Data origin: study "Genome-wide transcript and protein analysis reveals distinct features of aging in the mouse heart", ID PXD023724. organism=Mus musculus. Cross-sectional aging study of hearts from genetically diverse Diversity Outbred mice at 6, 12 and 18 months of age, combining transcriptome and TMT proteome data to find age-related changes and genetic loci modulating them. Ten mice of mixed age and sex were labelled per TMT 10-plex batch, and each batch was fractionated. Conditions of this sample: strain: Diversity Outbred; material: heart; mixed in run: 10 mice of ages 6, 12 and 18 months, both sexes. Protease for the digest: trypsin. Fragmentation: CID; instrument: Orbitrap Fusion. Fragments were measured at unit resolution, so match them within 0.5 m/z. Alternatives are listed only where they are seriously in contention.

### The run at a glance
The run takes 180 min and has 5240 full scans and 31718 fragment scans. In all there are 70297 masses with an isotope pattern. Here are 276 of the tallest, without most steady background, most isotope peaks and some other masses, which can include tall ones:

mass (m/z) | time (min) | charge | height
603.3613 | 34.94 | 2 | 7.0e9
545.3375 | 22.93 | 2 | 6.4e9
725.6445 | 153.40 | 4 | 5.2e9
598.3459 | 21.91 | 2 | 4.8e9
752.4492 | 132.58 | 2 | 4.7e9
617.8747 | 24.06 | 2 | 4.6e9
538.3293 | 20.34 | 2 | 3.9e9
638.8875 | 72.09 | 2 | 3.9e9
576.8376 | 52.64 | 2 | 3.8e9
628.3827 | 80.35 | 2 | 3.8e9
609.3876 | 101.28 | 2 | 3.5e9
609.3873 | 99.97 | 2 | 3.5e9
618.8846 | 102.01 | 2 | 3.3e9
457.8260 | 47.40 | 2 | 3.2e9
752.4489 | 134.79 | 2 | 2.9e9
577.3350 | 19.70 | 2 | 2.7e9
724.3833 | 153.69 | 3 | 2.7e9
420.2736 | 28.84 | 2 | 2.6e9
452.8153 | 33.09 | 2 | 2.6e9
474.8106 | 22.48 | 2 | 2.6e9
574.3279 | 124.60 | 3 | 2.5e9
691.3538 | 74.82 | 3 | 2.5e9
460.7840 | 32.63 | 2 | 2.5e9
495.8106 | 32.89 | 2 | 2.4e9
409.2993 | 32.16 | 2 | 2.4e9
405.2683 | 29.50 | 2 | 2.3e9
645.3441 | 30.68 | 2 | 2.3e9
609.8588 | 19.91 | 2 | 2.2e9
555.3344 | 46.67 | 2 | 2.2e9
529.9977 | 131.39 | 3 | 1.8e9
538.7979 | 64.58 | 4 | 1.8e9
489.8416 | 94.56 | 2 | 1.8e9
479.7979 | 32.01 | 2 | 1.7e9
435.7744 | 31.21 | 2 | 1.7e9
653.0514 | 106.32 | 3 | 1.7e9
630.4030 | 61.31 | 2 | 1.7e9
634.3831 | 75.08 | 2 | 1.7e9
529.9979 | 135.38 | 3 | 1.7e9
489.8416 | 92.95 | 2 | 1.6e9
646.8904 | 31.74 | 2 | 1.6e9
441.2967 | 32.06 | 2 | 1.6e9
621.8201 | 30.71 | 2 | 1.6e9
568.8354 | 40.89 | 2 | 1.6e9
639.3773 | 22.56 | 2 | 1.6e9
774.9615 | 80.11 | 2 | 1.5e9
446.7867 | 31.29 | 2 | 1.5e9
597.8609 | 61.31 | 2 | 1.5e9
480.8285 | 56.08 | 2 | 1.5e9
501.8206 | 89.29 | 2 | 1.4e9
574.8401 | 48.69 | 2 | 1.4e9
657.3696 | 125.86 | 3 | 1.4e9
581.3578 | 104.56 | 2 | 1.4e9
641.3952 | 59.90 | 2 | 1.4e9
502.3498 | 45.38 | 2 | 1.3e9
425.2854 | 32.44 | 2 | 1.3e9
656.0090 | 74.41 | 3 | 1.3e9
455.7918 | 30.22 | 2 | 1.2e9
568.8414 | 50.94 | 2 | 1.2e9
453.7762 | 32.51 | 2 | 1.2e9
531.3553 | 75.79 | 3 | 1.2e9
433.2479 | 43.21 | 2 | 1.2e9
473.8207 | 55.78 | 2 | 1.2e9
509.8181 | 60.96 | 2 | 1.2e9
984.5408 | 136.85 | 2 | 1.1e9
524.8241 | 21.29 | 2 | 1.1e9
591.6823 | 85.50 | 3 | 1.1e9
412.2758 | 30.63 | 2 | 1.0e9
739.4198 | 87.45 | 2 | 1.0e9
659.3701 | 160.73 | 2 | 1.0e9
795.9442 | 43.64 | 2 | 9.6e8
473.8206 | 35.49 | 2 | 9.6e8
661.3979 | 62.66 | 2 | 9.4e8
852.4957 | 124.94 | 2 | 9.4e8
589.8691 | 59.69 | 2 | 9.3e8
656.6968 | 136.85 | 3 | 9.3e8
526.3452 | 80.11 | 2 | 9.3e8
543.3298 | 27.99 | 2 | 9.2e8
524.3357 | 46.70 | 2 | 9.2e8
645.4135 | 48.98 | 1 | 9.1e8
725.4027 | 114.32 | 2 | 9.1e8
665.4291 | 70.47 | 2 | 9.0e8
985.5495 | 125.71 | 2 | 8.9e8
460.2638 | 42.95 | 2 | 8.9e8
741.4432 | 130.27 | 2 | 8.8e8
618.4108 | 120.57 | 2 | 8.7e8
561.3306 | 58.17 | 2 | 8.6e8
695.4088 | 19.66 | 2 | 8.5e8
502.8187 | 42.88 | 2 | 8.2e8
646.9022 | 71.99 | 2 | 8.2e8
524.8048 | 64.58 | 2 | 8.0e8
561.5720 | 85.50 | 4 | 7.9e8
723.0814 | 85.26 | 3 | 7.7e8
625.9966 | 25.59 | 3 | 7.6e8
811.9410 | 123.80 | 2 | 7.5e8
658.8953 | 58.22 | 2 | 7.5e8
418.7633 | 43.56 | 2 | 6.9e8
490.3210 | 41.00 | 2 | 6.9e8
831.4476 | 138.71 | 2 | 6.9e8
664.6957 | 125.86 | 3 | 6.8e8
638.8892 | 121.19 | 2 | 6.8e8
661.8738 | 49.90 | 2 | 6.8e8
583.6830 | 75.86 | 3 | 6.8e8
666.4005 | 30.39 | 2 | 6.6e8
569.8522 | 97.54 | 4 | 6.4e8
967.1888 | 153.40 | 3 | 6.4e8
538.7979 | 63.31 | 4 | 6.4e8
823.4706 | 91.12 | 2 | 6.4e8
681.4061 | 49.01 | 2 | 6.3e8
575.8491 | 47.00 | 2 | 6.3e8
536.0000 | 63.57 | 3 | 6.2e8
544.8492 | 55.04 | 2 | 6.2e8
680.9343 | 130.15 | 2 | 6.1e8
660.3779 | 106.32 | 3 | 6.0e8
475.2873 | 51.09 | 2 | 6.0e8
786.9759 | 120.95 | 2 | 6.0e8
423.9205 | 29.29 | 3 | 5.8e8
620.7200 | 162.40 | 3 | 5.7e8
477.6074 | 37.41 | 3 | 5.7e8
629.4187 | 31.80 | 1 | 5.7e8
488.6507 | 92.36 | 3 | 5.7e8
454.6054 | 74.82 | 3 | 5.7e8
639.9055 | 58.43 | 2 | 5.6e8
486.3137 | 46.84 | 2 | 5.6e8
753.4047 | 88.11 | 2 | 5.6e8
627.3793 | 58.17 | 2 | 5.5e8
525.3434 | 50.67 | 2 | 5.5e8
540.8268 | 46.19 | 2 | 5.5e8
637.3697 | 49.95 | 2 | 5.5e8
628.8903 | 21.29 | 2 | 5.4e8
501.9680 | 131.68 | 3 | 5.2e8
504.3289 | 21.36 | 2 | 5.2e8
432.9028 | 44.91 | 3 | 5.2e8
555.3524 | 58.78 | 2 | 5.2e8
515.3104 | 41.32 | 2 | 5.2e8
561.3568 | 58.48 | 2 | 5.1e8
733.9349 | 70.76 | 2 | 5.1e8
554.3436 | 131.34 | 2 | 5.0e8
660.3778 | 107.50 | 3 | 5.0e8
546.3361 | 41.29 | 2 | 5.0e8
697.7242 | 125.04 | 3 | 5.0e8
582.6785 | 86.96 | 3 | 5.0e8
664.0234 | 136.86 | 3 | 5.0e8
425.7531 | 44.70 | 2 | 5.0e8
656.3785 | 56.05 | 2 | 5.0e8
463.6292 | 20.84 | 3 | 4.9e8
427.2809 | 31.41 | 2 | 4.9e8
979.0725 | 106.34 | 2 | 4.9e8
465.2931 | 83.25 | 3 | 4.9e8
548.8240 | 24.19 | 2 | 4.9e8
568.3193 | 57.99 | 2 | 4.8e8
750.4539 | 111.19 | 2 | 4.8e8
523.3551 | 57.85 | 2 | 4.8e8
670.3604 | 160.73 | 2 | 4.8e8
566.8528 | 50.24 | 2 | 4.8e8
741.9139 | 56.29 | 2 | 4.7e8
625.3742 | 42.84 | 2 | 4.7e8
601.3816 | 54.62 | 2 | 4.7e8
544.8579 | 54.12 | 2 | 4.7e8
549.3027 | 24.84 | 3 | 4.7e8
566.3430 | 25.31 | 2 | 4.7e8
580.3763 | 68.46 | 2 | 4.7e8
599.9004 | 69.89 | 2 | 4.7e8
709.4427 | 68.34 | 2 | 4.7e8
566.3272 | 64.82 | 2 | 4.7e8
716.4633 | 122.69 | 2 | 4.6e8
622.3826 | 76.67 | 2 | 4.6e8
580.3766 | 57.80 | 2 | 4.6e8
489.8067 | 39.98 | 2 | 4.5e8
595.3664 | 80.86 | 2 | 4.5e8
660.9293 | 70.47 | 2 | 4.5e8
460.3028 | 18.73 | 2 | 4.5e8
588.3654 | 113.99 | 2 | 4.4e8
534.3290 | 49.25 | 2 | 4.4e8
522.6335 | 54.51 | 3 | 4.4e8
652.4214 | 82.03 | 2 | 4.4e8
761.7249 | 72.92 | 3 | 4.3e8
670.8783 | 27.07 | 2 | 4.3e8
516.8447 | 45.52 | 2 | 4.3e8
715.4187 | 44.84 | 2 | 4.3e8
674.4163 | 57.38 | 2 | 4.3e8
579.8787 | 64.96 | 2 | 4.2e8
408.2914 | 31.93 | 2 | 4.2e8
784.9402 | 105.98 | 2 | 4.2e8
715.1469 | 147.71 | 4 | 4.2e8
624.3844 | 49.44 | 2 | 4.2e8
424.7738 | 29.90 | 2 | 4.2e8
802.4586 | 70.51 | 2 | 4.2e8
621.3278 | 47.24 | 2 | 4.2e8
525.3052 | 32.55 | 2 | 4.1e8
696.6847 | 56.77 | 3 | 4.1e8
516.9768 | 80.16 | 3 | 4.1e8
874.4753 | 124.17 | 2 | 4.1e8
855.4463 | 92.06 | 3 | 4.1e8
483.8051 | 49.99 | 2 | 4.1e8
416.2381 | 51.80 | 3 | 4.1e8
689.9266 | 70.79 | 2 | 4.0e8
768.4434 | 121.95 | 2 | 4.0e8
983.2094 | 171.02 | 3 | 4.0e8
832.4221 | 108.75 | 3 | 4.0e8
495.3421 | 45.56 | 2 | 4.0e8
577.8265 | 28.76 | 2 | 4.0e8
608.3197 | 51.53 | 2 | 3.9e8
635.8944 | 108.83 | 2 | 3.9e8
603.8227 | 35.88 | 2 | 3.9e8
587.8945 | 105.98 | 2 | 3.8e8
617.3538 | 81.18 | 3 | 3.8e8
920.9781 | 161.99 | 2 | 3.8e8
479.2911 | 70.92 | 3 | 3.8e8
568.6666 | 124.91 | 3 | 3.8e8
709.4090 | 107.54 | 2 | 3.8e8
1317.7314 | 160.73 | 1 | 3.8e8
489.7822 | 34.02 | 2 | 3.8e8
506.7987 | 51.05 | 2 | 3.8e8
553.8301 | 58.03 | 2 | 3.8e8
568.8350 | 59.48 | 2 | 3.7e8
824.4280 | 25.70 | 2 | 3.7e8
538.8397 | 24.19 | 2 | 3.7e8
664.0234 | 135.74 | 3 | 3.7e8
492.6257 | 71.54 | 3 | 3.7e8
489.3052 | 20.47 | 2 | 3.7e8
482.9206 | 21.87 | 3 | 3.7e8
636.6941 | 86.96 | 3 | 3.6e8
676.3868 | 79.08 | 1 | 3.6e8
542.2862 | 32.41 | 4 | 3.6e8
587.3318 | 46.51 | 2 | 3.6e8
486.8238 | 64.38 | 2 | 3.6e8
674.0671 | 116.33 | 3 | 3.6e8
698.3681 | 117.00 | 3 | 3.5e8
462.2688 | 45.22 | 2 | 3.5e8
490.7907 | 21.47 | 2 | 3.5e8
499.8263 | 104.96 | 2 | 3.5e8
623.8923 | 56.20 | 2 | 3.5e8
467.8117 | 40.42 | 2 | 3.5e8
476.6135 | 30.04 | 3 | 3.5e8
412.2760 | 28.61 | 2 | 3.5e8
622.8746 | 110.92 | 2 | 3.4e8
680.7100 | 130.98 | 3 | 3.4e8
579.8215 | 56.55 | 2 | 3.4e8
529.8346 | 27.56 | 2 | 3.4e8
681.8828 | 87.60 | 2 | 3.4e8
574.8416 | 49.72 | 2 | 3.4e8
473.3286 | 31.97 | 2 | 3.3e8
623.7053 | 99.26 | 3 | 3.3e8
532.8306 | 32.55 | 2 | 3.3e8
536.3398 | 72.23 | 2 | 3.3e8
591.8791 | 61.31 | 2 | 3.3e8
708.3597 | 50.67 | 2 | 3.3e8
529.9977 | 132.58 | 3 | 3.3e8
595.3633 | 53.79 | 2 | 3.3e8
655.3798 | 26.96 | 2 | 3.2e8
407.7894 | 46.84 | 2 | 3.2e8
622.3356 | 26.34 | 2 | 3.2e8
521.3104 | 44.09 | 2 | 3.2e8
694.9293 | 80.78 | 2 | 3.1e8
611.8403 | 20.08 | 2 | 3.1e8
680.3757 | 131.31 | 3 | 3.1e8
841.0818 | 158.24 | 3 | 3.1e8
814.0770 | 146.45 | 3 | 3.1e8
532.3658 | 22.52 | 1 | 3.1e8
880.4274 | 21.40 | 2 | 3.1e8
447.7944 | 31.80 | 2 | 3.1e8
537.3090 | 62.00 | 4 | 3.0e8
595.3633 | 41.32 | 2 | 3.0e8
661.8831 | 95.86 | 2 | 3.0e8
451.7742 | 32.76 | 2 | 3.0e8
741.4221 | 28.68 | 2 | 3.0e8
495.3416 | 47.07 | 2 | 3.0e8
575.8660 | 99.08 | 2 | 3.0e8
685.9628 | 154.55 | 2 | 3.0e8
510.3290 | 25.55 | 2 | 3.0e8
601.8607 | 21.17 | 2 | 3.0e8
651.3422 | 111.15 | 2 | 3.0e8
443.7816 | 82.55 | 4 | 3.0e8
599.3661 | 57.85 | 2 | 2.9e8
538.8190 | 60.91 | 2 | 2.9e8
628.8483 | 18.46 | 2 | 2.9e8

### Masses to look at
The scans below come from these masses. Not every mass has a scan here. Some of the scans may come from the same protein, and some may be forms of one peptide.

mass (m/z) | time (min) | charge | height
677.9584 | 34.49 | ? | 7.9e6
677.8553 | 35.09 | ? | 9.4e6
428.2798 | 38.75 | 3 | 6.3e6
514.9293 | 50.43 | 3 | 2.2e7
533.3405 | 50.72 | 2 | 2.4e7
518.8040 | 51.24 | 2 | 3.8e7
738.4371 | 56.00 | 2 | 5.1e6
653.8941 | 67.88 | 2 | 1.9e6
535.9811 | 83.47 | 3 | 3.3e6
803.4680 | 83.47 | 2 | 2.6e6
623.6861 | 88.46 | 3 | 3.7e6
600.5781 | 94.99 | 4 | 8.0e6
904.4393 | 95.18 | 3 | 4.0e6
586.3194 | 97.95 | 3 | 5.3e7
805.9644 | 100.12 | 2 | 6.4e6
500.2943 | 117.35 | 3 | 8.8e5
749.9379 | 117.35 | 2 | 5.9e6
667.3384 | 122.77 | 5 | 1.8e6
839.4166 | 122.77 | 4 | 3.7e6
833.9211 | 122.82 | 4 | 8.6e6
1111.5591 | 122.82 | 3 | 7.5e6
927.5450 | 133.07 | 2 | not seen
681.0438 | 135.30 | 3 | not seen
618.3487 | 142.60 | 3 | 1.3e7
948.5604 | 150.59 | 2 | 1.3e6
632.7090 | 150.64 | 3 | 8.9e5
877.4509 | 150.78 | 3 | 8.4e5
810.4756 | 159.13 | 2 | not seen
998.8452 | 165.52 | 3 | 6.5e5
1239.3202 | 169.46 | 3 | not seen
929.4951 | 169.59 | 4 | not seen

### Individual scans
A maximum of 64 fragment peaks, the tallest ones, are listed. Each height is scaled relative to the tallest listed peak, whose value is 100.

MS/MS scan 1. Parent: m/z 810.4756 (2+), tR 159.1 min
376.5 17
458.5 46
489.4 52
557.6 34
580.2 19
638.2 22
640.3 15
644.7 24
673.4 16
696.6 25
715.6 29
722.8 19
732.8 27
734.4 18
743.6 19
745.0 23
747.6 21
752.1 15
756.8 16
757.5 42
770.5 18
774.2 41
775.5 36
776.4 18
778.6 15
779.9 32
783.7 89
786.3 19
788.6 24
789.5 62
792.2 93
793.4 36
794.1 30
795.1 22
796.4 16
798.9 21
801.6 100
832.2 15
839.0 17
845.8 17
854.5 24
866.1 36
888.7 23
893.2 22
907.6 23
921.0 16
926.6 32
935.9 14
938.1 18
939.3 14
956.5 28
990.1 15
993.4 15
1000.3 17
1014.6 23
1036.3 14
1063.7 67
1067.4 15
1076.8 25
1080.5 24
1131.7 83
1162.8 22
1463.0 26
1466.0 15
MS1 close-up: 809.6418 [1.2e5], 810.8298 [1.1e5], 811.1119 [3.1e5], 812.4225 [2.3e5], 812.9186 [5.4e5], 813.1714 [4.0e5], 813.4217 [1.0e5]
Assigned peaks: 376.5 y(1) +K[TMT6plex] | 489.4 y(2) +L | 732.8 y(4) +QD | 845.8 y(5) +I | 1063.7 y(7) +SM | 1162.8 y(8) +V | 458.5 b(2) +[TMT6plex]-DL | 557.6 b(3) +V | 644.7 b(4) +S | 775.5 b(5) +M | 888.7 b(6) +I | 1131.7 b(8) +QD | 715.6 y(4)-NH3 | 757.5 b(5)-H2O | 801.6 precursor-H2O^2+ | 776.4 b(5) isotope
Putative peptide: [TMT6plex]-DLVSMIQDLK[TMT6plex] [confident]
From: Receptor-type tyrosine-protein phosphatase C (Ptprc, P06800)

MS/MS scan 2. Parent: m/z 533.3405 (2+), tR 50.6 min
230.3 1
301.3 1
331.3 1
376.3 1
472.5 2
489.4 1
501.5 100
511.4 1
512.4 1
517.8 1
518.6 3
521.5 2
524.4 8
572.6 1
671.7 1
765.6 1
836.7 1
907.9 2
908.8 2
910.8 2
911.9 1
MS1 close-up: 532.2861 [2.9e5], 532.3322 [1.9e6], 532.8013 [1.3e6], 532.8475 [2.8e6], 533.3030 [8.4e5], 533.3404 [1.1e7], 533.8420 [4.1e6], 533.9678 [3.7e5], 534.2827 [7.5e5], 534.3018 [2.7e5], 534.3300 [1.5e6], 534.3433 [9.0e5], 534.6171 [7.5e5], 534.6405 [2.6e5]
Assigned peaks: nothing assigned
Putative peptide: not identified

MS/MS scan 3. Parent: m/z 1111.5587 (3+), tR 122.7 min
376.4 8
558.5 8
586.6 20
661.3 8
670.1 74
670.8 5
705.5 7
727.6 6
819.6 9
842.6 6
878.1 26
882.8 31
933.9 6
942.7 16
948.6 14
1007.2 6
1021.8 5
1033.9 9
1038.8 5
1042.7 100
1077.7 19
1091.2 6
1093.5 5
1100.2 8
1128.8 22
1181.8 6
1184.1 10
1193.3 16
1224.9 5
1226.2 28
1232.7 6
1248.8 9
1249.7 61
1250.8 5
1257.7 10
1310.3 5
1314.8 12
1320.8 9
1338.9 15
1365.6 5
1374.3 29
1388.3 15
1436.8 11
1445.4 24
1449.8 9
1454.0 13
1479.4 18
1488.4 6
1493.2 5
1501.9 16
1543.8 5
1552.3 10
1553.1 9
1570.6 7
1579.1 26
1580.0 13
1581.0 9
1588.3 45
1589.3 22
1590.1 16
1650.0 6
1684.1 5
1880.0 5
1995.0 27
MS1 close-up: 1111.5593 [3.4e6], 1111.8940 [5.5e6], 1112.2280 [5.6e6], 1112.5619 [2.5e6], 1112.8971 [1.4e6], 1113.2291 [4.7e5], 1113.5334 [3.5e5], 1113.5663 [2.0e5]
Assigned peaks: 376.4 y(1) +K[TMT6plex] | 586.6 y(3) +PL | 882.8 y(6) +PAQ | 1038.8 y(7) +R | 1224.9 y(8) +W | 1338.9 y(9) +N | 670.1 y(9)^2+ | 1454.0 y(10) +D | 727.6 y(10)^2+ | 1553.1 y(11) +V | 1684.1 y(12) +M | 842.6 y(12)^2+ | 878.1 y(13)^2+ +A | 942.7 y(14)^2+ +E | 1007.2 y(15)^2+ +E | 1042.7 y(16)^2+ +A | 1100.2 y(17)^2+ +D | 1128.8 y(18)^2+ +G | 1193.3 y(19)^2+ +E | 1257.7 y(20)^2+ +E | 1314.8 y(21)^2+ +N | 1388.3 y(22)^2+ +F | 1445.4 y(23)^2+ +N | 1501.9 y(24)^2+ +L | 558.5 b(3) +[TMT6plex]-TLN | 705.5 b(4) +F | 819.6 b(5) +N | 948.6 b(6) +E | 1077.7 b(7) +E | 1249.7 b(9) +GD | 1320.8 b(10) +A | 1449.8 b(11) +E | 1650.0 b(13) +EA | 1880.0 b(15) +MV | 1995.0 b(16) +D | 1226.2 b(19)^2+ +NWR | 1310.3 b(21)^2+ +PA | 1374.3 b(22)^2+ +Q | 1479.4 b(24)^2+ +PL | 1021.8 y(7)-NH3 | 933.9 y(14)-H2O^2+ | 1033.9 y(16)-H2O^2+ | 1091.2 y(17)-H2O^2+ | 1248.8 y(20)-H2O^2+ | 1232.7 b(9)-NH3 | 1250.8 b(9) isotope
Putative peptide: [TMT6plex]-TLNFNEEGDAEEAMVDNWRPAQPLK[TMT6plex] [confident]
From: Carbonic anhydrase 2 (Ca2, P00920)

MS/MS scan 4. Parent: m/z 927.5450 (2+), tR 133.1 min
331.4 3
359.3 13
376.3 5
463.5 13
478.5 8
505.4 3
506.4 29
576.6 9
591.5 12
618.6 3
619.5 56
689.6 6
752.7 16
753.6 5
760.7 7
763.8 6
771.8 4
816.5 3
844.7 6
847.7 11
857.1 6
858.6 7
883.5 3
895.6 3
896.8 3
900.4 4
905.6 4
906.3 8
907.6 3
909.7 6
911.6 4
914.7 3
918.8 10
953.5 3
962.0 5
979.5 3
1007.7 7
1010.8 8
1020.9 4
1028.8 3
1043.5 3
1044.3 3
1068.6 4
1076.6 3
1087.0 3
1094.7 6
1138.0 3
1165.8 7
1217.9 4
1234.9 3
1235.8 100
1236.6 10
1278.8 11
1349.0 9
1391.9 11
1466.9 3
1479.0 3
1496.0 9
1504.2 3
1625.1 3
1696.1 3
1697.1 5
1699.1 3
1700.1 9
Assigned peaks: 376.3 y(1) +K[TMT6plex] | 463.5 y(2) +S | 576.6 y(3) +I | 689.6 y(4) +L | 760.7 y(5) +A | 847.7 y(6) +S | 1010.8 y(7) +Y | 1235.8 y(9) +PQ | 618.6 y(9)^2+ | 1349.0 y(10) +L | 1496.0 y(11) +F | 359.3 b(1) +[TMT6plex]-E | 506.4 b(2) +F | 619.5 b(3) +L | 844.7 b(5) +PQ | 1007.7 b(6) +Y | 1094.7 b(7) +S | 1165.8 b(8) +A | 1278.8 b(9) +L | 1391.9 b(10) +I | 1217.9 y(9)-H2O | 331.4 a(1) | 478.5 a(2) | 591.5 a(3) | 918.8 precursor-H2O^2+
Putative peptide: [TMT6plex]-EFLPQYSALISK[TMT6plex] [confident]
From: Interferon gamma inducible protein 47 (Ifi47, Q99M59)

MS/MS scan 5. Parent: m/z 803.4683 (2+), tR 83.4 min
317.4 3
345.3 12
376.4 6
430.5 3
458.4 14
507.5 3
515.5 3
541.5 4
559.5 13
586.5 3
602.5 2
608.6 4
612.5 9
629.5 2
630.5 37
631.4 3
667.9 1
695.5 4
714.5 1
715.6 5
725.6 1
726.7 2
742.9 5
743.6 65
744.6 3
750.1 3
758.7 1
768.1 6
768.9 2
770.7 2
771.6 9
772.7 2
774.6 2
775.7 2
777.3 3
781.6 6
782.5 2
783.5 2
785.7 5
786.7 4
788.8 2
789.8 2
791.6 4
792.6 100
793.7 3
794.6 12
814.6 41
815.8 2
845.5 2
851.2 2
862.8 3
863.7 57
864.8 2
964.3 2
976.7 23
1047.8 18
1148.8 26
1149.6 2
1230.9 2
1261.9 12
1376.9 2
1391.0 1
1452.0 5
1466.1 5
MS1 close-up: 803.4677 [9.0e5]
Assigned peaks: 376.4 y(1) +K[TMT6plex] | 507.5 y(2) +M | 608.6 y(3) +T | 695.5 y(4) +S | 792.6 y(5) +P | 863.7 y(6) +A | 976.7 y(7) +L | 1047.8 y(8) +A | 1148.8 y(9) +T | 458.4 b(2) +[TMT6plex]-EV | 559.5 b(3) +T | 630.5 b(4) +A | 743.6 b(5) +L | 814.6 b(6) +A | 774.6 y(5)-H2O | 515.5 y(8)-H2O^2+ | 541.5 b(3)-H2O | 612.5 b(4)-H2O | 430.5 a(2) | 602.5 a(4) | 715.6 a(5) | 794.6 precursor-H2O^2+ | 631.4 b(4) isotope | 744.6 b(5) isotope | 793.7 y(5) isotope | 815.8 b(6) isotope | 864.8 y(6) isotope
Putative peptide: [TMT6plex]-EVTALAPSTMK[TMT6plex] [confident]
From: a variant or close relative of Actin, alpha cardiac muscle 1 (Actc1, P68033)

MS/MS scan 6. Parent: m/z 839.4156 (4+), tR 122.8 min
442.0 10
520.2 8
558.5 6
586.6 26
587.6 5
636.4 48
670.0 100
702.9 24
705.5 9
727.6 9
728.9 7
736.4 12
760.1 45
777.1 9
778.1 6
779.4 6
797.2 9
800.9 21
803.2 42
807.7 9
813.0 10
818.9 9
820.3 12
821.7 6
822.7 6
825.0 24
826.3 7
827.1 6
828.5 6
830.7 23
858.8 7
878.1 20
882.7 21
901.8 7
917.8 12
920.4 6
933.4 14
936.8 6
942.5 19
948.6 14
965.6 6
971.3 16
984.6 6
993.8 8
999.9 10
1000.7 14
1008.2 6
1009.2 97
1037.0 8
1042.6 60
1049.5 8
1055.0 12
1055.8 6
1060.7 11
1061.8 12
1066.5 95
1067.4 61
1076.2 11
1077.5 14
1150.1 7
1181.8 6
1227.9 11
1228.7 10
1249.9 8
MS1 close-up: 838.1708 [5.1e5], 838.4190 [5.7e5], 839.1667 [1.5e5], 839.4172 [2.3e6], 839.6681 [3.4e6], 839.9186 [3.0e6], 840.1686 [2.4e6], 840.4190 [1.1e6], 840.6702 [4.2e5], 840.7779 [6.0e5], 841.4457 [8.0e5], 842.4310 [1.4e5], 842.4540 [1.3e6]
Against scan 3, the neutral mass is about 21.98 Da heavier. Shared peaks include that scan's b(6), b(7), y(3), y(6), y(9)^2+, y(10)^2+, y(13)^2+ and y(16)^2+.
Assigned peaks: 586.6 y(3) +PLK[TMT6plex] | 882.7 y(6) +PAQ | 442.0 y(6)^2+ | 520.2 y(7)^2+ +R | 670.0 y(9)^2+ +NW | 727.6 y(10)^2+ +D | 777.1 y(11)^2+ +V | 878.1 y(13)^2+ +AM | 1042.6 y(16)^2+ +AEE | 760.1 y(18)^3+ +GD[Cation:Na] | 803.2 y(19)^3+ +E | 971.3 y(23)^3+ | 558.5 b(3) +[TMT6plex]-TLN | 705.5 b(4) +F | 948.6 b(6) +NE | 1077.5 b(7) +E | 636.4 b(9)^2+ +GD[Cation:Na] | 800.9 b(12)^2+ +AEE | 1060.7 b(7)-NH3 | 1150.1 b(18)-H2O^2+ | 942.5 y(14)^2+ or b(15)-H2O^2+ | 1009.2 b(16)^2+ or y(24)^3+ | 587.6 y(3) isotope
Putative peptide: [TMT6plex]-TLNFNEEGDAEEAMVDNWRPAQPLK[TMT6plex] with a sodium ion in place of a proton (+21.982 Da); the site is not settled [probable]
From: Carbonic anhydrase 2 (Ca2, P00920)

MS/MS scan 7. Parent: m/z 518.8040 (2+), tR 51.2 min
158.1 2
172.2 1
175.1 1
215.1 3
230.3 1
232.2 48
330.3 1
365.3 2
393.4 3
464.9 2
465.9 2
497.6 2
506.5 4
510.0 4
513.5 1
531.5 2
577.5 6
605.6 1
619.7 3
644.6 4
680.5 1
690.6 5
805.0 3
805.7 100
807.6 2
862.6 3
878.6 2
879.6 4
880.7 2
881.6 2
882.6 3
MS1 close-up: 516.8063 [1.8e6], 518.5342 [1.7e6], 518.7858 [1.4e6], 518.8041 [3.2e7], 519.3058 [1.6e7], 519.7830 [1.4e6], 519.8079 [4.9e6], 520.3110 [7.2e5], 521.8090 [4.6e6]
Assigned peaks: 232.2 y(2) +GR | 644.6 y(6) | 393.4 b(1) +[TMT6plex]-Y | 506.5 b(2) +L | 577.5 b(3) +A | 690.6 b(4) +L | 805.7 b(5) +N[Deamidated] | 862.6 b(6) +G | 510.0 precursor-H2O^2+
Putative peptide: [TMT6plex]-YLALN[Deamidated]GR [confident]
From: Myotilin (Myot, Q9JIF9)

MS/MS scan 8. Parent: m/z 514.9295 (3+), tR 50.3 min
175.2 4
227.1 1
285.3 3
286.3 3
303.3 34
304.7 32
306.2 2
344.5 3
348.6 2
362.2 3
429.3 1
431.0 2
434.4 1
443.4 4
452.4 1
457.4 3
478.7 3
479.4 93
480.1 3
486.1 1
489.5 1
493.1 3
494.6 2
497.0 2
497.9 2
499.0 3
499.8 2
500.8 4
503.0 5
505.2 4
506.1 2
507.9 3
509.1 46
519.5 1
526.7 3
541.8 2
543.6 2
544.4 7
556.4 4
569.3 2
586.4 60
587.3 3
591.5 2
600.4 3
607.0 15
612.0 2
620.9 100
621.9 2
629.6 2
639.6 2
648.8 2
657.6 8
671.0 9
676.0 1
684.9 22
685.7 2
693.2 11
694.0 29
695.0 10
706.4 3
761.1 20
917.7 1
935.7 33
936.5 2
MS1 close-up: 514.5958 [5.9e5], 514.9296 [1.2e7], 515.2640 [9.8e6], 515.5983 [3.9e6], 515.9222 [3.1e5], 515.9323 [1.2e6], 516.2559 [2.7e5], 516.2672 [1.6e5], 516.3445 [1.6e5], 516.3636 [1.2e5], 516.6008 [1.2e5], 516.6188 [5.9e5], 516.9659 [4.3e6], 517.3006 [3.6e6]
Assigned peaks: nothing assigned
Putative peptide: unidentified

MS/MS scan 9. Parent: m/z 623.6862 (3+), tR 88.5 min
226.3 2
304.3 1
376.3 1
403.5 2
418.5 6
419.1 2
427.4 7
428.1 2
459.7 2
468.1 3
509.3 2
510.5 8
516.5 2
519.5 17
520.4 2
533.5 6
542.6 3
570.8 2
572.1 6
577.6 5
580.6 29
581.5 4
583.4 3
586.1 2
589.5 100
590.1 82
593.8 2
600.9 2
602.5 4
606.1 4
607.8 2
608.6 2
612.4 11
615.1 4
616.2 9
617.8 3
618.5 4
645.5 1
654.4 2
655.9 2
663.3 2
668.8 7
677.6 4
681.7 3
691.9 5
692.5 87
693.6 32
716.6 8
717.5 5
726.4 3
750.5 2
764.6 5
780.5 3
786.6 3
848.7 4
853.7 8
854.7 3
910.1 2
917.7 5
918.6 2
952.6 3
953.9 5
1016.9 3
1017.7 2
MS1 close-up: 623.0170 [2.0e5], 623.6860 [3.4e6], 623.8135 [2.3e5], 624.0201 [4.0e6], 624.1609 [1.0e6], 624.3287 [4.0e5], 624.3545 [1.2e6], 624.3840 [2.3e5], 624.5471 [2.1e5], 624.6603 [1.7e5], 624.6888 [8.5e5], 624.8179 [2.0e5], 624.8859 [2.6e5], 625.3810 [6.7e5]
Assigned peaks: 516.5 y(4) | 716.6 y(6) +TV | 853.7 y(7) +H | 427.4 y(7)^2+ | 952.6 y(8) +V | 589.5 y(10)^2+ +PQ | 692.5 b(4) | 917.7 b(6) +PQ | 1016.9 b(7) +V | 677.6 b(10)^2+ +HTV | 580.6 y(10)-H2O^2+ | 693.6 b(4) isotope | 717.5 y(6) isotope | 854.7 y(7) isotope | 918.6 b(6) isotope | 1017.7 b(7) isotope
Putative peptide: [TMT6plex]-FLSDPQVHTVLVER [probable]
From: Cytoplasmic dynein 1 heavy chain 1 (Dync1h1, Q9JHU4)

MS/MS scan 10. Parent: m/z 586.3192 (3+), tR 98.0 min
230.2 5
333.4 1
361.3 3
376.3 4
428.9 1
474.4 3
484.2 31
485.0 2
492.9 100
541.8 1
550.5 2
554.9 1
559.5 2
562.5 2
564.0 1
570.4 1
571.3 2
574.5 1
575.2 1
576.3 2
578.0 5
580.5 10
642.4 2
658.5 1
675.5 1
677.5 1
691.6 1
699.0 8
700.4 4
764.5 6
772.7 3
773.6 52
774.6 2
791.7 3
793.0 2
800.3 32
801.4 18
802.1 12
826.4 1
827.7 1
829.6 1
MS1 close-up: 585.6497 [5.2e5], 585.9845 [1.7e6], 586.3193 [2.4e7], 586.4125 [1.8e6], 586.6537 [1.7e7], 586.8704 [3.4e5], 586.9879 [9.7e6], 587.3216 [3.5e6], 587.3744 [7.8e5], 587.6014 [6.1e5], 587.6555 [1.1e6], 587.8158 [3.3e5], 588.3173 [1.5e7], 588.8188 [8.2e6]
Assigned peaks: nothing assigned
Putative peptide: none found

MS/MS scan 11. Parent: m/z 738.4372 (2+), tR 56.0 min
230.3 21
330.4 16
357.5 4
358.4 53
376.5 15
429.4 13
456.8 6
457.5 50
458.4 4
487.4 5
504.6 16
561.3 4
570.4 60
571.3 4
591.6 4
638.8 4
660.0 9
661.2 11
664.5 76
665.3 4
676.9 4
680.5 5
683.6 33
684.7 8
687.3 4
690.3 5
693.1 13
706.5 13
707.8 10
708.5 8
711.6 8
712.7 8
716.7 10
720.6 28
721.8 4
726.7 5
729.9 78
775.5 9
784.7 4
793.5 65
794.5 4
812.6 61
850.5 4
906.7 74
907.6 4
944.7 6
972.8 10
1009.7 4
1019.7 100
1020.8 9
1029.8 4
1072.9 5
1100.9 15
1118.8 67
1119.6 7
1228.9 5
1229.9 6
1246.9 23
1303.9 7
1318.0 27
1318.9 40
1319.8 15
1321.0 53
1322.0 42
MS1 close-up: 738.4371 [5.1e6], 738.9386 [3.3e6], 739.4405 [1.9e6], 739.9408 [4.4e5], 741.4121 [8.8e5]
Assigned peaks: 376.5 y(1) +K[TMT6plex] | 504.6 y(2) +Q | 664.5 y(3) +C[Carbamidomethyl] | 793.5 y(4) +E | 906.7 y(5) +L | 1019.7 y(6) +L | 1118.8 y(7) +V | 358.4 b(1) +[TMT6plex]-Q | 457.5 b(2) +V | 570.4 b(3) +L | 683.6 b(4) +L | 812.6 b(5) +E | 487.4 y(2)-NH3 | 775.5 y(4)-H2O | 330.4 a(1) | 429.4 a(2) | 784.7 a(5) | 944.7 a(6) | 1100.9 b(7) or y(7)-H2O | 729.9 precursor-H2O^2+ | 458.4 b(2) isotope | 571.3 b(3) isotope | 665.3 y(3) isotope | 684.7 b(4) isotope | 794.5 y(4) isotope | 907.6 y(5) isotope | 1020.8 y(6) isotope | 1119.6 y(7) isotope
Putative peptide: [TMT6plex]-QVLLEC[Carbamidomethyl]QK[TMT6plex] [confident]
From: Nesprin-2 (Syne2, Q6ZWQ0)

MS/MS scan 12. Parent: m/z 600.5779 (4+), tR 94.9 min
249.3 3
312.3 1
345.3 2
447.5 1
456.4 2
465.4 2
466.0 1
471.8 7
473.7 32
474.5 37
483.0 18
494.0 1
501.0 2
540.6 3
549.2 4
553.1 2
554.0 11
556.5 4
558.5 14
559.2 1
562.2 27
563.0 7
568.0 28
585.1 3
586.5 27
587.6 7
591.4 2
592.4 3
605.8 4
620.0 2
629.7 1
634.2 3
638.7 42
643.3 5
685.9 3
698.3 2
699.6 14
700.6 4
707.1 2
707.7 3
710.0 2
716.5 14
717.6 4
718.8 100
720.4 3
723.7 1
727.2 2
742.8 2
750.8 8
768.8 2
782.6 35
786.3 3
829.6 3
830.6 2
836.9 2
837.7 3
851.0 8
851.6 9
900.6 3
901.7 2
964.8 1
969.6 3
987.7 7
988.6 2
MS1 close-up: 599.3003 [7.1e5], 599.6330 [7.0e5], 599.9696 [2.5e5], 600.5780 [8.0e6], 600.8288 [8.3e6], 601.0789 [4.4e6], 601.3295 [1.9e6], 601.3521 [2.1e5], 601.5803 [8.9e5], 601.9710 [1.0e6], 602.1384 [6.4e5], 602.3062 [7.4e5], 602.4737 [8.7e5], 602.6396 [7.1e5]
Assigned peaks: 345.3 y(3) +LGR | 586.5 y(5) +IQ | 699.6 y(6) +L | 483.0 y(8)^2+ +QH | 540.6 y(9)^2+ +D | 638.7 y(11)^2+ +PV | 750.8 y(13)^2+ +SH | 786.3 y(14)^2+ +A | 716.5 b(4) | 829.6 b(5) +L | 900.6 b(6) +A | 987.7 b(7) +S | 718.8 b(11)^2+ | 782.6 b(12)^2+ +Q | 851.0 b(13)^2+ +H | 568.0 b(13)^3+ | 969.6 b(7)-H2O | 554.0 b(8)-H2O^2+ | 587.6 y(5) isotope | 700.6 y(6) isotope | 717.6 b(4) isotope | 901.7 b(6) isotope | 988.6 b(7) isotope
Putative peptide: [TMT6plex]-ELEDLASHPVDQHLIQLGR [confident]
From: Collagen alpha-6(VI) chain (Col6a6, Q8C6K9)

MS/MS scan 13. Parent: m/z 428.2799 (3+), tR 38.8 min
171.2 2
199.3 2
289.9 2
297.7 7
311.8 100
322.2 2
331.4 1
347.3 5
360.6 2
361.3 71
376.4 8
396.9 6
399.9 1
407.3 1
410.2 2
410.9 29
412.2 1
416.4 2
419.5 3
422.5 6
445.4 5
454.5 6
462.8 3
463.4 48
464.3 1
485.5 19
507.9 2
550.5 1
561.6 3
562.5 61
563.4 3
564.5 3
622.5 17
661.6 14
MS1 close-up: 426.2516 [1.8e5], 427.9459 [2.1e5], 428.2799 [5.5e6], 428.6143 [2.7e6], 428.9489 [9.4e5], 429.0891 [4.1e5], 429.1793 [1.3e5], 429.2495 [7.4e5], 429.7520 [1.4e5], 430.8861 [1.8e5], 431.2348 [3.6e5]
Assigned peaks: 376.4 y(1) +K[TMT6plex] | 463.4 y(2) +S | 562.5 y(3) +V | 661.6 y(4) +V | 485.5 b(3) +[TMT6plex]-AAL | 622.5 b(4) +H | 311.8 b(4)^2+ | 361.3 b(5)^2+ +V | 410.9 b(6)^2+ +V | 454.5 b(7)^2+ +S | 422.5 precursor-H2O^3+ | 464.3 y(2) isotope | 563.4 y(3) isotope
Putative peptide: [TMT6plex]-AALHVVSK[TMT6plex] [confident]
From: PGC-1 and ERR-induced regulator in muscle protein 1 (Perm1, Q149B8)

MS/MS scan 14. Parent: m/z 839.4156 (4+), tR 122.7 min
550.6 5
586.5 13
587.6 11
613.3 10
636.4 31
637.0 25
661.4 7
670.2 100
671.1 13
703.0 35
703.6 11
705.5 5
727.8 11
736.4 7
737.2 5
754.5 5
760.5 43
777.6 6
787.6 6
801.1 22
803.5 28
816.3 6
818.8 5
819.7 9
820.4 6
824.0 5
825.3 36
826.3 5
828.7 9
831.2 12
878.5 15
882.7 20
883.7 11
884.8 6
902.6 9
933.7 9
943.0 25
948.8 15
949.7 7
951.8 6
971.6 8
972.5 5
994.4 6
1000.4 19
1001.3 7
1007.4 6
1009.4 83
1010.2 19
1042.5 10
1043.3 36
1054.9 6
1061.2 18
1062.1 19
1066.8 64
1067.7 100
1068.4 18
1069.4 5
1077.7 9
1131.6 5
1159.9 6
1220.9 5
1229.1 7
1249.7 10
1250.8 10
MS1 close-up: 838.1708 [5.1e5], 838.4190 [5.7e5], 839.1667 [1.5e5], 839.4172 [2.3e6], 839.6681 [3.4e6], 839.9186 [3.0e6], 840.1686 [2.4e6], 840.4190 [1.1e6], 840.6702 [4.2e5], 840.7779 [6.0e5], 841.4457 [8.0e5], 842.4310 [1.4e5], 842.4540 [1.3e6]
Assigned peaks: nothing assigned
Putative peptide: no confident match

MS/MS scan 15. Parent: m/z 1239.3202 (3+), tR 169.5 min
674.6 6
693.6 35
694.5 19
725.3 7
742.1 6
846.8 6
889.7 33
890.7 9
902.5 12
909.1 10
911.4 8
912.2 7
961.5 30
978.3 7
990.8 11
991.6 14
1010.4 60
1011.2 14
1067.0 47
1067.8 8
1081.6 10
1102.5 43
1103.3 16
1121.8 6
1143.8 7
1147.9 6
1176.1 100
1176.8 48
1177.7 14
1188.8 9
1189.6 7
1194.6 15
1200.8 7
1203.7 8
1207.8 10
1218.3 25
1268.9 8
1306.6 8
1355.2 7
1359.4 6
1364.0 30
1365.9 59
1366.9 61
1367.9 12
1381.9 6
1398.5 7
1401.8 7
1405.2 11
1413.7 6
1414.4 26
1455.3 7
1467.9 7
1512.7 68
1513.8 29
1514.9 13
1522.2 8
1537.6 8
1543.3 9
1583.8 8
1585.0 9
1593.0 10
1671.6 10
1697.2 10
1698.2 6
Assigned peaks: 693.6 y(4) | 889.7 y(6) +PV | 990.8 y(7) +T | 1268.9 y(9) +YD | 1365.9 y(10) +P | 1583.8 y(12) +AM[Oxidation] | 1697.2 y(13) +L | 961.5 b(15)^2+ | 1010.4 b(16)^2+ +V | 1067.0 b(17)^2+ +L | 1102.5 b(18)^2+ +A | 1176.1 b(19)^2+ +M[Oxidation] | 1306.6 b(21)^2+ +PY | 1414.4 b(23)^2+ +DT | 902.5 b(14)-H2O^2+ | 1364.0 b(22)^2+ or b(10) | 1405.2 y(23)^2+ or b(23)-H2O^2+ | 1512.7 b(25)^2+ or y(11) | 694.5 y(4) isotope | 890.7 y(6) isotope | 1366.9 y(10) isotope | 1585.0 y(12) isotope | 1698.2 y(13) isotope
Putative peptide: [TMT6plex]-VEHTPDGVLWLDTQ[Deamidated]VVLAM[Oxidation]PYDTPVPGYK[TMT6plex] [probable]
From: Glycogen phosphorylase, brain form (Pygb, Q8CI94)

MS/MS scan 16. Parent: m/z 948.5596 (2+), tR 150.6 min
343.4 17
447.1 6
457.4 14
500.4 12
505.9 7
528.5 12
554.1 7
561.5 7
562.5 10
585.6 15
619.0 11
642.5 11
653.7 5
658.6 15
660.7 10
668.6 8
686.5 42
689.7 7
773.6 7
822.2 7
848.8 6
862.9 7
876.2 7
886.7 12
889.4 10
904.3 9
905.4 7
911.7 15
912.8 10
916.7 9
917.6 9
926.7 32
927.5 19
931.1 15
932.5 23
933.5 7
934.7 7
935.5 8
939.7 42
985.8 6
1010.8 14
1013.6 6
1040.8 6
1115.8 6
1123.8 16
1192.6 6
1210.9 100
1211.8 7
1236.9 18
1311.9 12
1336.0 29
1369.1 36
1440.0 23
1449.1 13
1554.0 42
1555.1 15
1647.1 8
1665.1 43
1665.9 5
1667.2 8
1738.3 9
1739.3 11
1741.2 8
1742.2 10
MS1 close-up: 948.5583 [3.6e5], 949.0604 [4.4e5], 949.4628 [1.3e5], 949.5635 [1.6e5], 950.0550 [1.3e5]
Assigned peaks: 561.5 y(5) | 660.7 y(6) +V | 773.6 y(7) +L | 886.7 y(8) +L | 985.8 y(9) +V | 1210.9 y(11) +PQ | 1311.9 y(12) +T | 1369.1 y(13) +G | 1440.0 y(14) +A | 1554.0 y(15) +N | 343.4 b(1) +[TMT6plex]-I | 457.4 b(2) +N | 528.5 b(3) +A | 585.6 b(4) +G | 686.5 b(5) +T | 911.7 b(7) +PQ | 1010.8 b(8) +V | 1123.8 b(9) +L | 1236.9 b(10) +L | 1336.0 b(11) +V | 1449.1 b(12) +L | 1665.1 b(14) +TD | 642.5 y(6)-H2O | 668.6 b(5)-H2O | 1647.1 b(14)-H2O | 500.4 a(3) | 658.6 a(5) | 939.7 precursor-H2O^2+ | 912.8 b(7) isotope | 1211.8 y(11) isotope | 1555.1 y(15) isotope | 1665.9 b(14) isotope
Putative peptide: [TMT6plex]-INAGTPQVLLVLTDGR [confident]
From: Collagen alpha-6(VI) chain (Col6a6, Q8C6K9)

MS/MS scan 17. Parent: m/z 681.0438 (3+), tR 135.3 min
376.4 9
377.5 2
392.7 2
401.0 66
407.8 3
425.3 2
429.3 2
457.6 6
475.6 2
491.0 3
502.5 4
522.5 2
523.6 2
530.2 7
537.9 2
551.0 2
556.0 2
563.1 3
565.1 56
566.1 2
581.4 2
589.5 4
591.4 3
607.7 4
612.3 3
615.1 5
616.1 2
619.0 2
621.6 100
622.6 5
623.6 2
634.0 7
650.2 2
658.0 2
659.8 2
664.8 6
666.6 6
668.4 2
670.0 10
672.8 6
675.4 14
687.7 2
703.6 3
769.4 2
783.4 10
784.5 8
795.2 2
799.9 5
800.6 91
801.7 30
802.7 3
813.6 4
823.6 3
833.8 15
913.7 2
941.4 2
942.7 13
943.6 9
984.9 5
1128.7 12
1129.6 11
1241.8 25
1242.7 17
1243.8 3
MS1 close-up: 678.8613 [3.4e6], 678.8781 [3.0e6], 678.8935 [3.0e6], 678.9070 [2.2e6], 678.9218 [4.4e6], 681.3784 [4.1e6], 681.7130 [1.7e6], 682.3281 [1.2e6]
Assigned peaks: 376.4 y(1) +K[TMT6plex] | 475.6 y(2) +V | 589.5 y(3) +N | 703.6 y(4) +N | 800.6 y(5) +P | 401.0 y(5)^2+ | 913.7 y(6) +I | 615.1 y(8)^2+ +EW | 813.6 b(5) | 942.7 b(6) +E | 1128.7 b(7) +W | 565.1 b(7)^2+ | 1241.8 b(8) +I | 621.6 b(8)^2+ | 670.0 b(9)^2+ +P | 833.8 b(12)^2+ +NNV | 675.4 precursor-H2O^3+ | 377.5 y(1) isotope | 801.7 y(5) isotope | 943.6 b(6) isotope | 1129.6 b(7) isotope | 1242.7 b(8) isotope
Putative peptide: [TMT6plex]-SSYFVEWIPNNVK[TMT6plex] [confident]
From: Tubulin beta-4A chain (Tubb4a, Q9D6F9) (or a close relative)

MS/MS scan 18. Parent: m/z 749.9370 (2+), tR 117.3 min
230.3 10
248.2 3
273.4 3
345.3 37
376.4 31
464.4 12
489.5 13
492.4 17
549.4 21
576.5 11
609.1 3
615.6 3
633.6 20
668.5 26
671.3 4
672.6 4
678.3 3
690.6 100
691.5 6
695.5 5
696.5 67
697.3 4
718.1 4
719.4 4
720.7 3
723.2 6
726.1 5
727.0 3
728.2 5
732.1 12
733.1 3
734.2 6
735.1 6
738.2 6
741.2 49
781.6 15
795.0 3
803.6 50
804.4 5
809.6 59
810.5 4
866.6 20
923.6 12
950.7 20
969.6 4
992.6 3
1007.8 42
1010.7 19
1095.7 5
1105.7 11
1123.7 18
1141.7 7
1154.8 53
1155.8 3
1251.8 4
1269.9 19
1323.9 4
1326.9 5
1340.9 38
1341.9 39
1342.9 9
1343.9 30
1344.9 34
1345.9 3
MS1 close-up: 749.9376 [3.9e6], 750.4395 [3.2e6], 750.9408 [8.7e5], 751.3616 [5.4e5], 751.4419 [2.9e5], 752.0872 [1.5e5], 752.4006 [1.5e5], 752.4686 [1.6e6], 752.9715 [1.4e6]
Assigned peaks: 376.4 y(1) +K[TMT6plex] | 489.5 y(2) +L | 576.5 y(3) +S | 633.6 y(4) +G | 690.6 y(5) +G | 803.6 y(6) +I | 950.7 y(7) +F | 1007.8 y(8) +G | 1154.8 y(9) +F | 345.3 b(1) +[TMT6plex]-N[Deamidated] | 492.4 b(2) +F | 549.4 b(3) +G | 696.5 b(4) +F | 809.6 b(5) +I | 866.6 b(6) +G | 923.6 b(7) +G | 1010.7 b(8) +S | 1123.7 b(9) +L | 615.6 y(4)-H2O | 672.6 y(5)-H2O | 678.3 b(4)-H2O | 992.6 b(8)-H2O | 1105.7 b(9)-H2O | 464.4 a(2) | 668.5 a(4) | 781.6 a(5) | 1095.7 a(9) | 741.2 precursor-H2O^2+ | 691.5 y(5) isotope | 697.3 b(4) isotope | 810.5 b(5) isotope | 1155.8 y(9) isotope
Putative peptide: [TMT6plex]-N[Deamidated]FGFIGGSLK[TMT6plex] [confident]
From: Collagen alpha-6(VI) chain (Col6a6, Q8C6K9) (or a close relative)

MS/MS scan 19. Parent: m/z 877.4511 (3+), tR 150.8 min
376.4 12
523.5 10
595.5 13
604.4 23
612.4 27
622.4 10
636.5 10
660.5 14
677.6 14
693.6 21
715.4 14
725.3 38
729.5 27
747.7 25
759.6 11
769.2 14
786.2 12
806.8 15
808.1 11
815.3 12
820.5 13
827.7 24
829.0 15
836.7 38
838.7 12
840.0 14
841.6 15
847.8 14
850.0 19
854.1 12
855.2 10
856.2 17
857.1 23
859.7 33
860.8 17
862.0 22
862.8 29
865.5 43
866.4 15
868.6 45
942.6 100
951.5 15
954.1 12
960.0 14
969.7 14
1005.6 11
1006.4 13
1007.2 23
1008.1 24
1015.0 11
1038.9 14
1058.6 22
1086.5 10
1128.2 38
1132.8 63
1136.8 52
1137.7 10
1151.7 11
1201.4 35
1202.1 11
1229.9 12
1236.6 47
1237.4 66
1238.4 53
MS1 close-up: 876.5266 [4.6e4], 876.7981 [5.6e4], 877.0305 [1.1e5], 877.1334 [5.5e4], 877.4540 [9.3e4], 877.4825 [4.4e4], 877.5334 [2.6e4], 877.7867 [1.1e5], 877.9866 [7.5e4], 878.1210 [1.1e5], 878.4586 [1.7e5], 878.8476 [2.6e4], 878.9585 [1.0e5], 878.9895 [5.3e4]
Assigned peaks: 376.4 y(1) +K[TMT6plex] | 747.7 y(4) +ELE | 1201.4 y(9) | 951.5 y(15)^2+ | 1008.1 y(16)^2+ +I | 1058.6 y(17)^2+ +T | 1136.8 y(19)^2+ +GV | 729.5 b(5) | 715.4 b(11)^2+ | 836.7 b(14)^2+ +GAN | 942.6 b(16)^2+ +PD | 1007.2 b(17)^2+ +E | 1128.2 b(19)^2+ +LE | 827.7 y(13)^2+ or b(14)-H2O^2+
Putative peptide: [TMT6plex]-EGVTIFTMGIEGANPDELEK[TMT6plex] + a sodium ion in place of a proton (+21.982 Da) (site open) [probable]
From: Collagen alpha-6(VI) chain (Col6a6, Q8C6K9)

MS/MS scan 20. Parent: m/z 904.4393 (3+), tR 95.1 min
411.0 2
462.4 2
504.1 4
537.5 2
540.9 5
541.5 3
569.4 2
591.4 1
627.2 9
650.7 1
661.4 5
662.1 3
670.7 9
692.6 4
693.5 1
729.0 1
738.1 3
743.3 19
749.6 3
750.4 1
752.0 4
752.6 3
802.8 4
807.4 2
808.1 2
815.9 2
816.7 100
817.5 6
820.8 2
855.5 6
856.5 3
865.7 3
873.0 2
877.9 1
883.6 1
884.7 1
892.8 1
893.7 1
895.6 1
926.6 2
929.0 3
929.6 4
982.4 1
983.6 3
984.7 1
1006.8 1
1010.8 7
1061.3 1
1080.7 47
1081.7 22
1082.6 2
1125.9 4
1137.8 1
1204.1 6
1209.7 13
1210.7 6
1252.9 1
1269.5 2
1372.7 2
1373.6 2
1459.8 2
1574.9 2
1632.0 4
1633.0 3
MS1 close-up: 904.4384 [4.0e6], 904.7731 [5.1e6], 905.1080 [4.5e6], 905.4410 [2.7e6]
Assigned peaks: 462.4 y(4) | 591.4 y(5) +E | 692.6 y(6) +T | 855.5 y(7) +Y | 926.6 y(8) +A | 983.6 y(9) +G | 1080.7 y(10) +P | 540.9 y(10)^2+ | 1209.7 y(11) +E | 1372.7 y(12) +Y | 1459.8 y(13) +S | 1574.9 y(14) +D | 537.5 b(3) +[TMT6plex]-VAH | 749.6 b(5) +IV | 820.8 b(6) +A | 504.1 b(8)^2+ +GE | 569.4 b(9)^2+ +M | 627.2 b(10)^2+ +D | 670.7 b(11)^2+ +S | 752.0 b(12)^2+ +Y | 1632.0 b(13) +E | 816.7 b(13)^2+ | 929.0 b(16)^2+ +PGA | 1010.8 b(17)^2+ +Y | 1125.9 b(19)^2+ +TE | 661.4 b(11)-H2O^2+ | 743.3 b(12)-H2O^2+ | 693.5 y(6) isotope | 856.5 y(7) isotope | 984.7 y(9) isotope | 1081.7 y(10) isotope | 1210.7 y(11) isotope | 1373.6 y(12) isotope | 1633.0 b(13) isotope
Putative peptide: [TMT6plex]-VAHIVAGEMDSYEPGAYTEGVMR [confident]
From: Catenin alpha-3 (Ctnna3, Q65CL1)

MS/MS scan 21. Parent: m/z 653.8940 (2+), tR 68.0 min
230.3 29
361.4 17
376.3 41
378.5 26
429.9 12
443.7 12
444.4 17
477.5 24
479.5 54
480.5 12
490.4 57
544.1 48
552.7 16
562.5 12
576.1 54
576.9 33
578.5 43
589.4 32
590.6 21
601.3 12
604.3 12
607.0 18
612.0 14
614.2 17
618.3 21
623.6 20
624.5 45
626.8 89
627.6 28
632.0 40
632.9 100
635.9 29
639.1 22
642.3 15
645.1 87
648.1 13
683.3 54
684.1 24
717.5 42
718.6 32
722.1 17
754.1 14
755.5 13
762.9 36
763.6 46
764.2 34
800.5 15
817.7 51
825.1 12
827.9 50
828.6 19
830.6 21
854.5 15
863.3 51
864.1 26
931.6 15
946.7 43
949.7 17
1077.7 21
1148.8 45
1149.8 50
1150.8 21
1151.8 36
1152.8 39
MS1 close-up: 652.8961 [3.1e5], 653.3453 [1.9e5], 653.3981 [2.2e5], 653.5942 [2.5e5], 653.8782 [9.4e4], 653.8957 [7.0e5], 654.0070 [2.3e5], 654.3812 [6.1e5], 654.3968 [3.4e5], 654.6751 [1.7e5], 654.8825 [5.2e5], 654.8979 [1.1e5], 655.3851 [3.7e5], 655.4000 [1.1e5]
Assigned peaks: 376.3 y(1) +K[TMT6plex] | 477.5 y(2) +T | 817.7 y(5) +VQL | 946.7 y(6) +E | 361.4 b(1) +[TMT6plex]-M | 490.4 b(2) +E | 589.4 b(3) +V | 717.5 b(4) +Q | 830.6 b(5) +L | 931.6 b(6) +T | 645.1 precursor-H2O^2+
Putative peptide: [TMT6plex]-MEVQLTK[TMT6plex] [confident]
From: Intermembrane lipid transfer protein VPS13C (Vps13c, Q8BX70)

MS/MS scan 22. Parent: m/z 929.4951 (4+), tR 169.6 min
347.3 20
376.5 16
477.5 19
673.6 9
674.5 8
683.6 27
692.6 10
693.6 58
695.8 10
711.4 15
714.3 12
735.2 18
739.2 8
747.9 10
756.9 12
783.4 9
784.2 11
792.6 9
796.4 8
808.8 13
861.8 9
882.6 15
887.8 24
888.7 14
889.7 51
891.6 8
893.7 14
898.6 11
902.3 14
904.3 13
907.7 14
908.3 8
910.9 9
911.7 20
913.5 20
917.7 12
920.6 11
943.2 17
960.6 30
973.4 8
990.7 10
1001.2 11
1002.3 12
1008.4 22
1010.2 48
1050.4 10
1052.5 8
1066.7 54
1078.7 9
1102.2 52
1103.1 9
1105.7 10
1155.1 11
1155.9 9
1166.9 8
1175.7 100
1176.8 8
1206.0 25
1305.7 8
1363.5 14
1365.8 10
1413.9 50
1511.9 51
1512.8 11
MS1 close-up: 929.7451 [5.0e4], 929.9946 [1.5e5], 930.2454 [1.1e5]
Relative to scan 15, the neutral mass is about 0.99 Da lighter. Recurring here: scan 15's b(16)^2+, b(17)^2+, b(18)^2+, b(19)^2+, y(4), y(6), y(7) and y(10).
Assigned peaks: 376.5 y(1) +K[TMT6plex] | 693.6 y(4) +PGY | 792.6 y(5) +V | 889.7 y(6) +P | 990.7 y(7) +T | 1105.7 y(8) +D | 1365.8 y(10) +PY | 683.6 y(10)^2+ | 898.6 y(14)^2+ | 739.2 b(11)^2+ | 796.4 b(12)^2+ +D | 960.6 b(15)^2+ +TQV | 1010.2 b(16)^2+ +V | 1066.7 b(17)^2+ +L | 1102.2 b(18)^2+ +A | 1175.7 b(19)^2+ +M[Oxidation] | 1305.7 b(21)^2+ +PY | 1363.5 b(22)^2+ +D | 1413.9 b(23)^2+ +T | 1511.9 b(25)^2+ +PV | 891.6 b(6)-NH3 | 902.3 b(14)-H2O^2+ | 1001.2 b(16)-H2O^2+ | 1166.9 b(19)-H2O^2+
Putative peptide: [TMT6plex]-VEHTPDGVLWLDTQVVLAM[Oxidation]PYDTPVPGYK[TMT6plex] [confident]
From: Glycogen phosphorylase, brain form (Pygb, Q8CI94)

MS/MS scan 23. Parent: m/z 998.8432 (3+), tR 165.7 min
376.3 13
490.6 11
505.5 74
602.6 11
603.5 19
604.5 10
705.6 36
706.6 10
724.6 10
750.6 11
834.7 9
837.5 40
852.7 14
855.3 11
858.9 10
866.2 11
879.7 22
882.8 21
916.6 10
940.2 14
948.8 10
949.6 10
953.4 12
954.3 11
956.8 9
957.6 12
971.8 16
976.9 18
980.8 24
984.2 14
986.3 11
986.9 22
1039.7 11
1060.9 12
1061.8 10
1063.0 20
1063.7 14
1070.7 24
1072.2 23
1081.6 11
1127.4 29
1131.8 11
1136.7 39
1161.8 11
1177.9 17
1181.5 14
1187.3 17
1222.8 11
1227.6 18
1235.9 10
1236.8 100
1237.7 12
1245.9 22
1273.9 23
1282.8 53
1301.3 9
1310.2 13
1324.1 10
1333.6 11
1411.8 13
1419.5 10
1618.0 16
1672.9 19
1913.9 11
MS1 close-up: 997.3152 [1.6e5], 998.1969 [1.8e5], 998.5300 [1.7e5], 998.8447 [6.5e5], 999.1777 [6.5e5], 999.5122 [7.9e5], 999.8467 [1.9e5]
Assigned peaks: 376.3 y(1) +K[TMT6plex] | 505.5 y(2) +E | 705.6 y(4) +TV | 852.7 y(5) +F | 953.4 y(6) +T | 1081.6 y(7) +Q | 1070.7 y(16)^2+ | 1127.4 y(17)^2+ +L | 1177.9 y(18)^2+ +T | 1282.8 y(20)^2+ +PI | 1333.6 y(21)^2+ +T | 1672.9 b(15) | 1913.9 b(17) +QI | 957.6 b(17)^2+ | 1072.2 b(19)^2+ +QT | 1245.9 b(22)^2+ +FTV | 1310.2 b(23)^2+ +E | 834.7 y(5)-H2O | 1273.9 y(20)-H2O^2+ | 724.6 b(7)-H2O | 1136.7 b(20)-H2O^2+ | 1187.3 b(21)-H2O^2+ | 1236.8 b(22)-H2O^2+ | 1301.3 b(23)-H2O^2+ | 706.6 y(4) isotope
Putative peptide: [Acetyl]-SAETPITLNMDTQDLQIQTFTVEK[TMT6plex] [confident]
From: Catenin alpha-3 (Ctnna3, Q65CL1)

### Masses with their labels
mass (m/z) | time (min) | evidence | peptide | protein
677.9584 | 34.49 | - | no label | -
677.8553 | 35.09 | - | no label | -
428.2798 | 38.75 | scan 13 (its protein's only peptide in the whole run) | [TMT6plex]-AALHVVSK[TMT6plex] | Perm1 (rests on one peptide)
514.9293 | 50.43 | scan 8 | no label | -
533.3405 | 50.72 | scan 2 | no label | -
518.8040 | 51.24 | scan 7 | [TMT6plex]-YLALN[Deamidated]GR | Myot
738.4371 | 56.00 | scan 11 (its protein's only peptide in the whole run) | [TMT6plex]-QVLLEC[Carbamidomethyl]QK[TMT6plex] | Syne2 (rests on one peptide)
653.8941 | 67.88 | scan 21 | [TMT6plex]-MEVQLTK[TMT6plex] | Vps13c
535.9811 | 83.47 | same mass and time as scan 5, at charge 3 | [TMT6plex]-EVTALAPSTMK[TMT6plex] | a variant or close relative of Actc1
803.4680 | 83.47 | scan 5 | [TMT6plex]-EVTALAPSTMK[TMT6plex] | a variant or close relative of Actc1
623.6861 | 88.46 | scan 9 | [TMT6plex]-FLSDPQVHTVLVER | Dync1h1
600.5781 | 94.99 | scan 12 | [TMT6plex]-ELEDLASHPVDQHLIQLGR | Col6a6
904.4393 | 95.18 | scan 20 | [TMT6plex]-VAHIVAGEMDSYEPGAYTEGVMR | Ctnna3
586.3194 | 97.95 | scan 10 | no label | -
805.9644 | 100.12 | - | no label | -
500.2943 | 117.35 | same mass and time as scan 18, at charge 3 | [TMT6plex]-N[Deamidated]FGFIGGSLK[TMT6plex] | Col6a6 (or a close relative)
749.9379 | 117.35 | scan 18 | [TMT6plex]-N[Deamidated]FGFIGGSLK[TMT6plex] | Col6a6 (or a close relative)
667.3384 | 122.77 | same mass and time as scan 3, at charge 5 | [TMT6plex]-TLNFNEEGDAEEAMVDNWRPAQPLK[TMT6plex] | Ca2
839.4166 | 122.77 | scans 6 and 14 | [TMT6plex]-TLNFNEEGDAEEAMVDNWRPAQPLK[TMT6plex] + a sodium ion in place of a proton (+21.982 Da) (site open) | Ca2
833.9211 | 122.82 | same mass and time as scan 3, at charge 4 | [TMT6plex]-TLNFNEEGDAEEAMVDNWRPAQPLK[TMT6plex] | Ca2
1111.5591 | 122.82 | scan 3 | [TMT6plex]-TLNFNEEGDAEEAMVDNWRPAQPLK[TMT6plex] | Ca2
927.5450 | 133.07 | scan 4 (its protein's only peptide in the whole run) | [TMT6plex]-EFLPQYSALISK[TMT6plex] | Ifi47 (rests on one peptide)
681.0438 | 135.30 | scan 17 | [TMT6plex]-SSYFVEWIPNNVK[TMT6plex] | Tubb4a (or a close relative)
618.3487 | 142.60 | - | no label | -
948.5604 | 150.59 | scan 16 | [TMT6plex]-INAGTPQVLLVLTDGR | Col6a6
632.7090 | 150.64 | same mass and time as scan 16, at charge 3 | [TMT6plex]-INAGTPQVLLVLTDGR | Col6a6
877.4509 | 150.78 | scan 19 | [TMT6plex]-EGVTIFTMGIEGANPDELEK[TMT6plex], carrying a sodium ion in place of a proton (+21.982 Da) at an undetermined site | Col6a6
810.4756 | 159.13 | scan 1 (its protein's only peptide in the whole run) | [TMT6plex]-DLVSMIQDLK[TMT6plex] | Ptprc (rests on one peptide)
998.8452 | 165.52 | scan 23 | [Acetyl]-SAETPITLNMDTQDLQIQTFTVEK[TMT6plex] | Ctnna3
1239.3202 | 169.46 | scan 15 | [TMT6plex]-VEHTPDGVLWLDTQ[Deamidated]VVLAM[Oxidation]PYDTPVPGYK[TMT6plex] | Pygb
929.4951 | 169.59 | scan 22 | [TMT6plex]-VEHTPDGVLWLDTQVVLAM[Oxidation]PYDTPVPGYK[TMT6plex] | Pygb

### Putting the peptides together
- Scans 12, 16, 18 and 19: 4 peptides of Collagen alpha-6(VI) chain (Col6a6, Q8C6K9). These scans cover residues 96-105, 357-376, 1097-1112 and 2127-2145 of its 2265 residues. 1 of the peptides could also come from a close relative.
- Scans 20 and 23: 2 peptides of Catenin alpha-3 (Ctnna3, Q65CL1). These scans cover residues 2-25 and 547-569 of its 895 residues.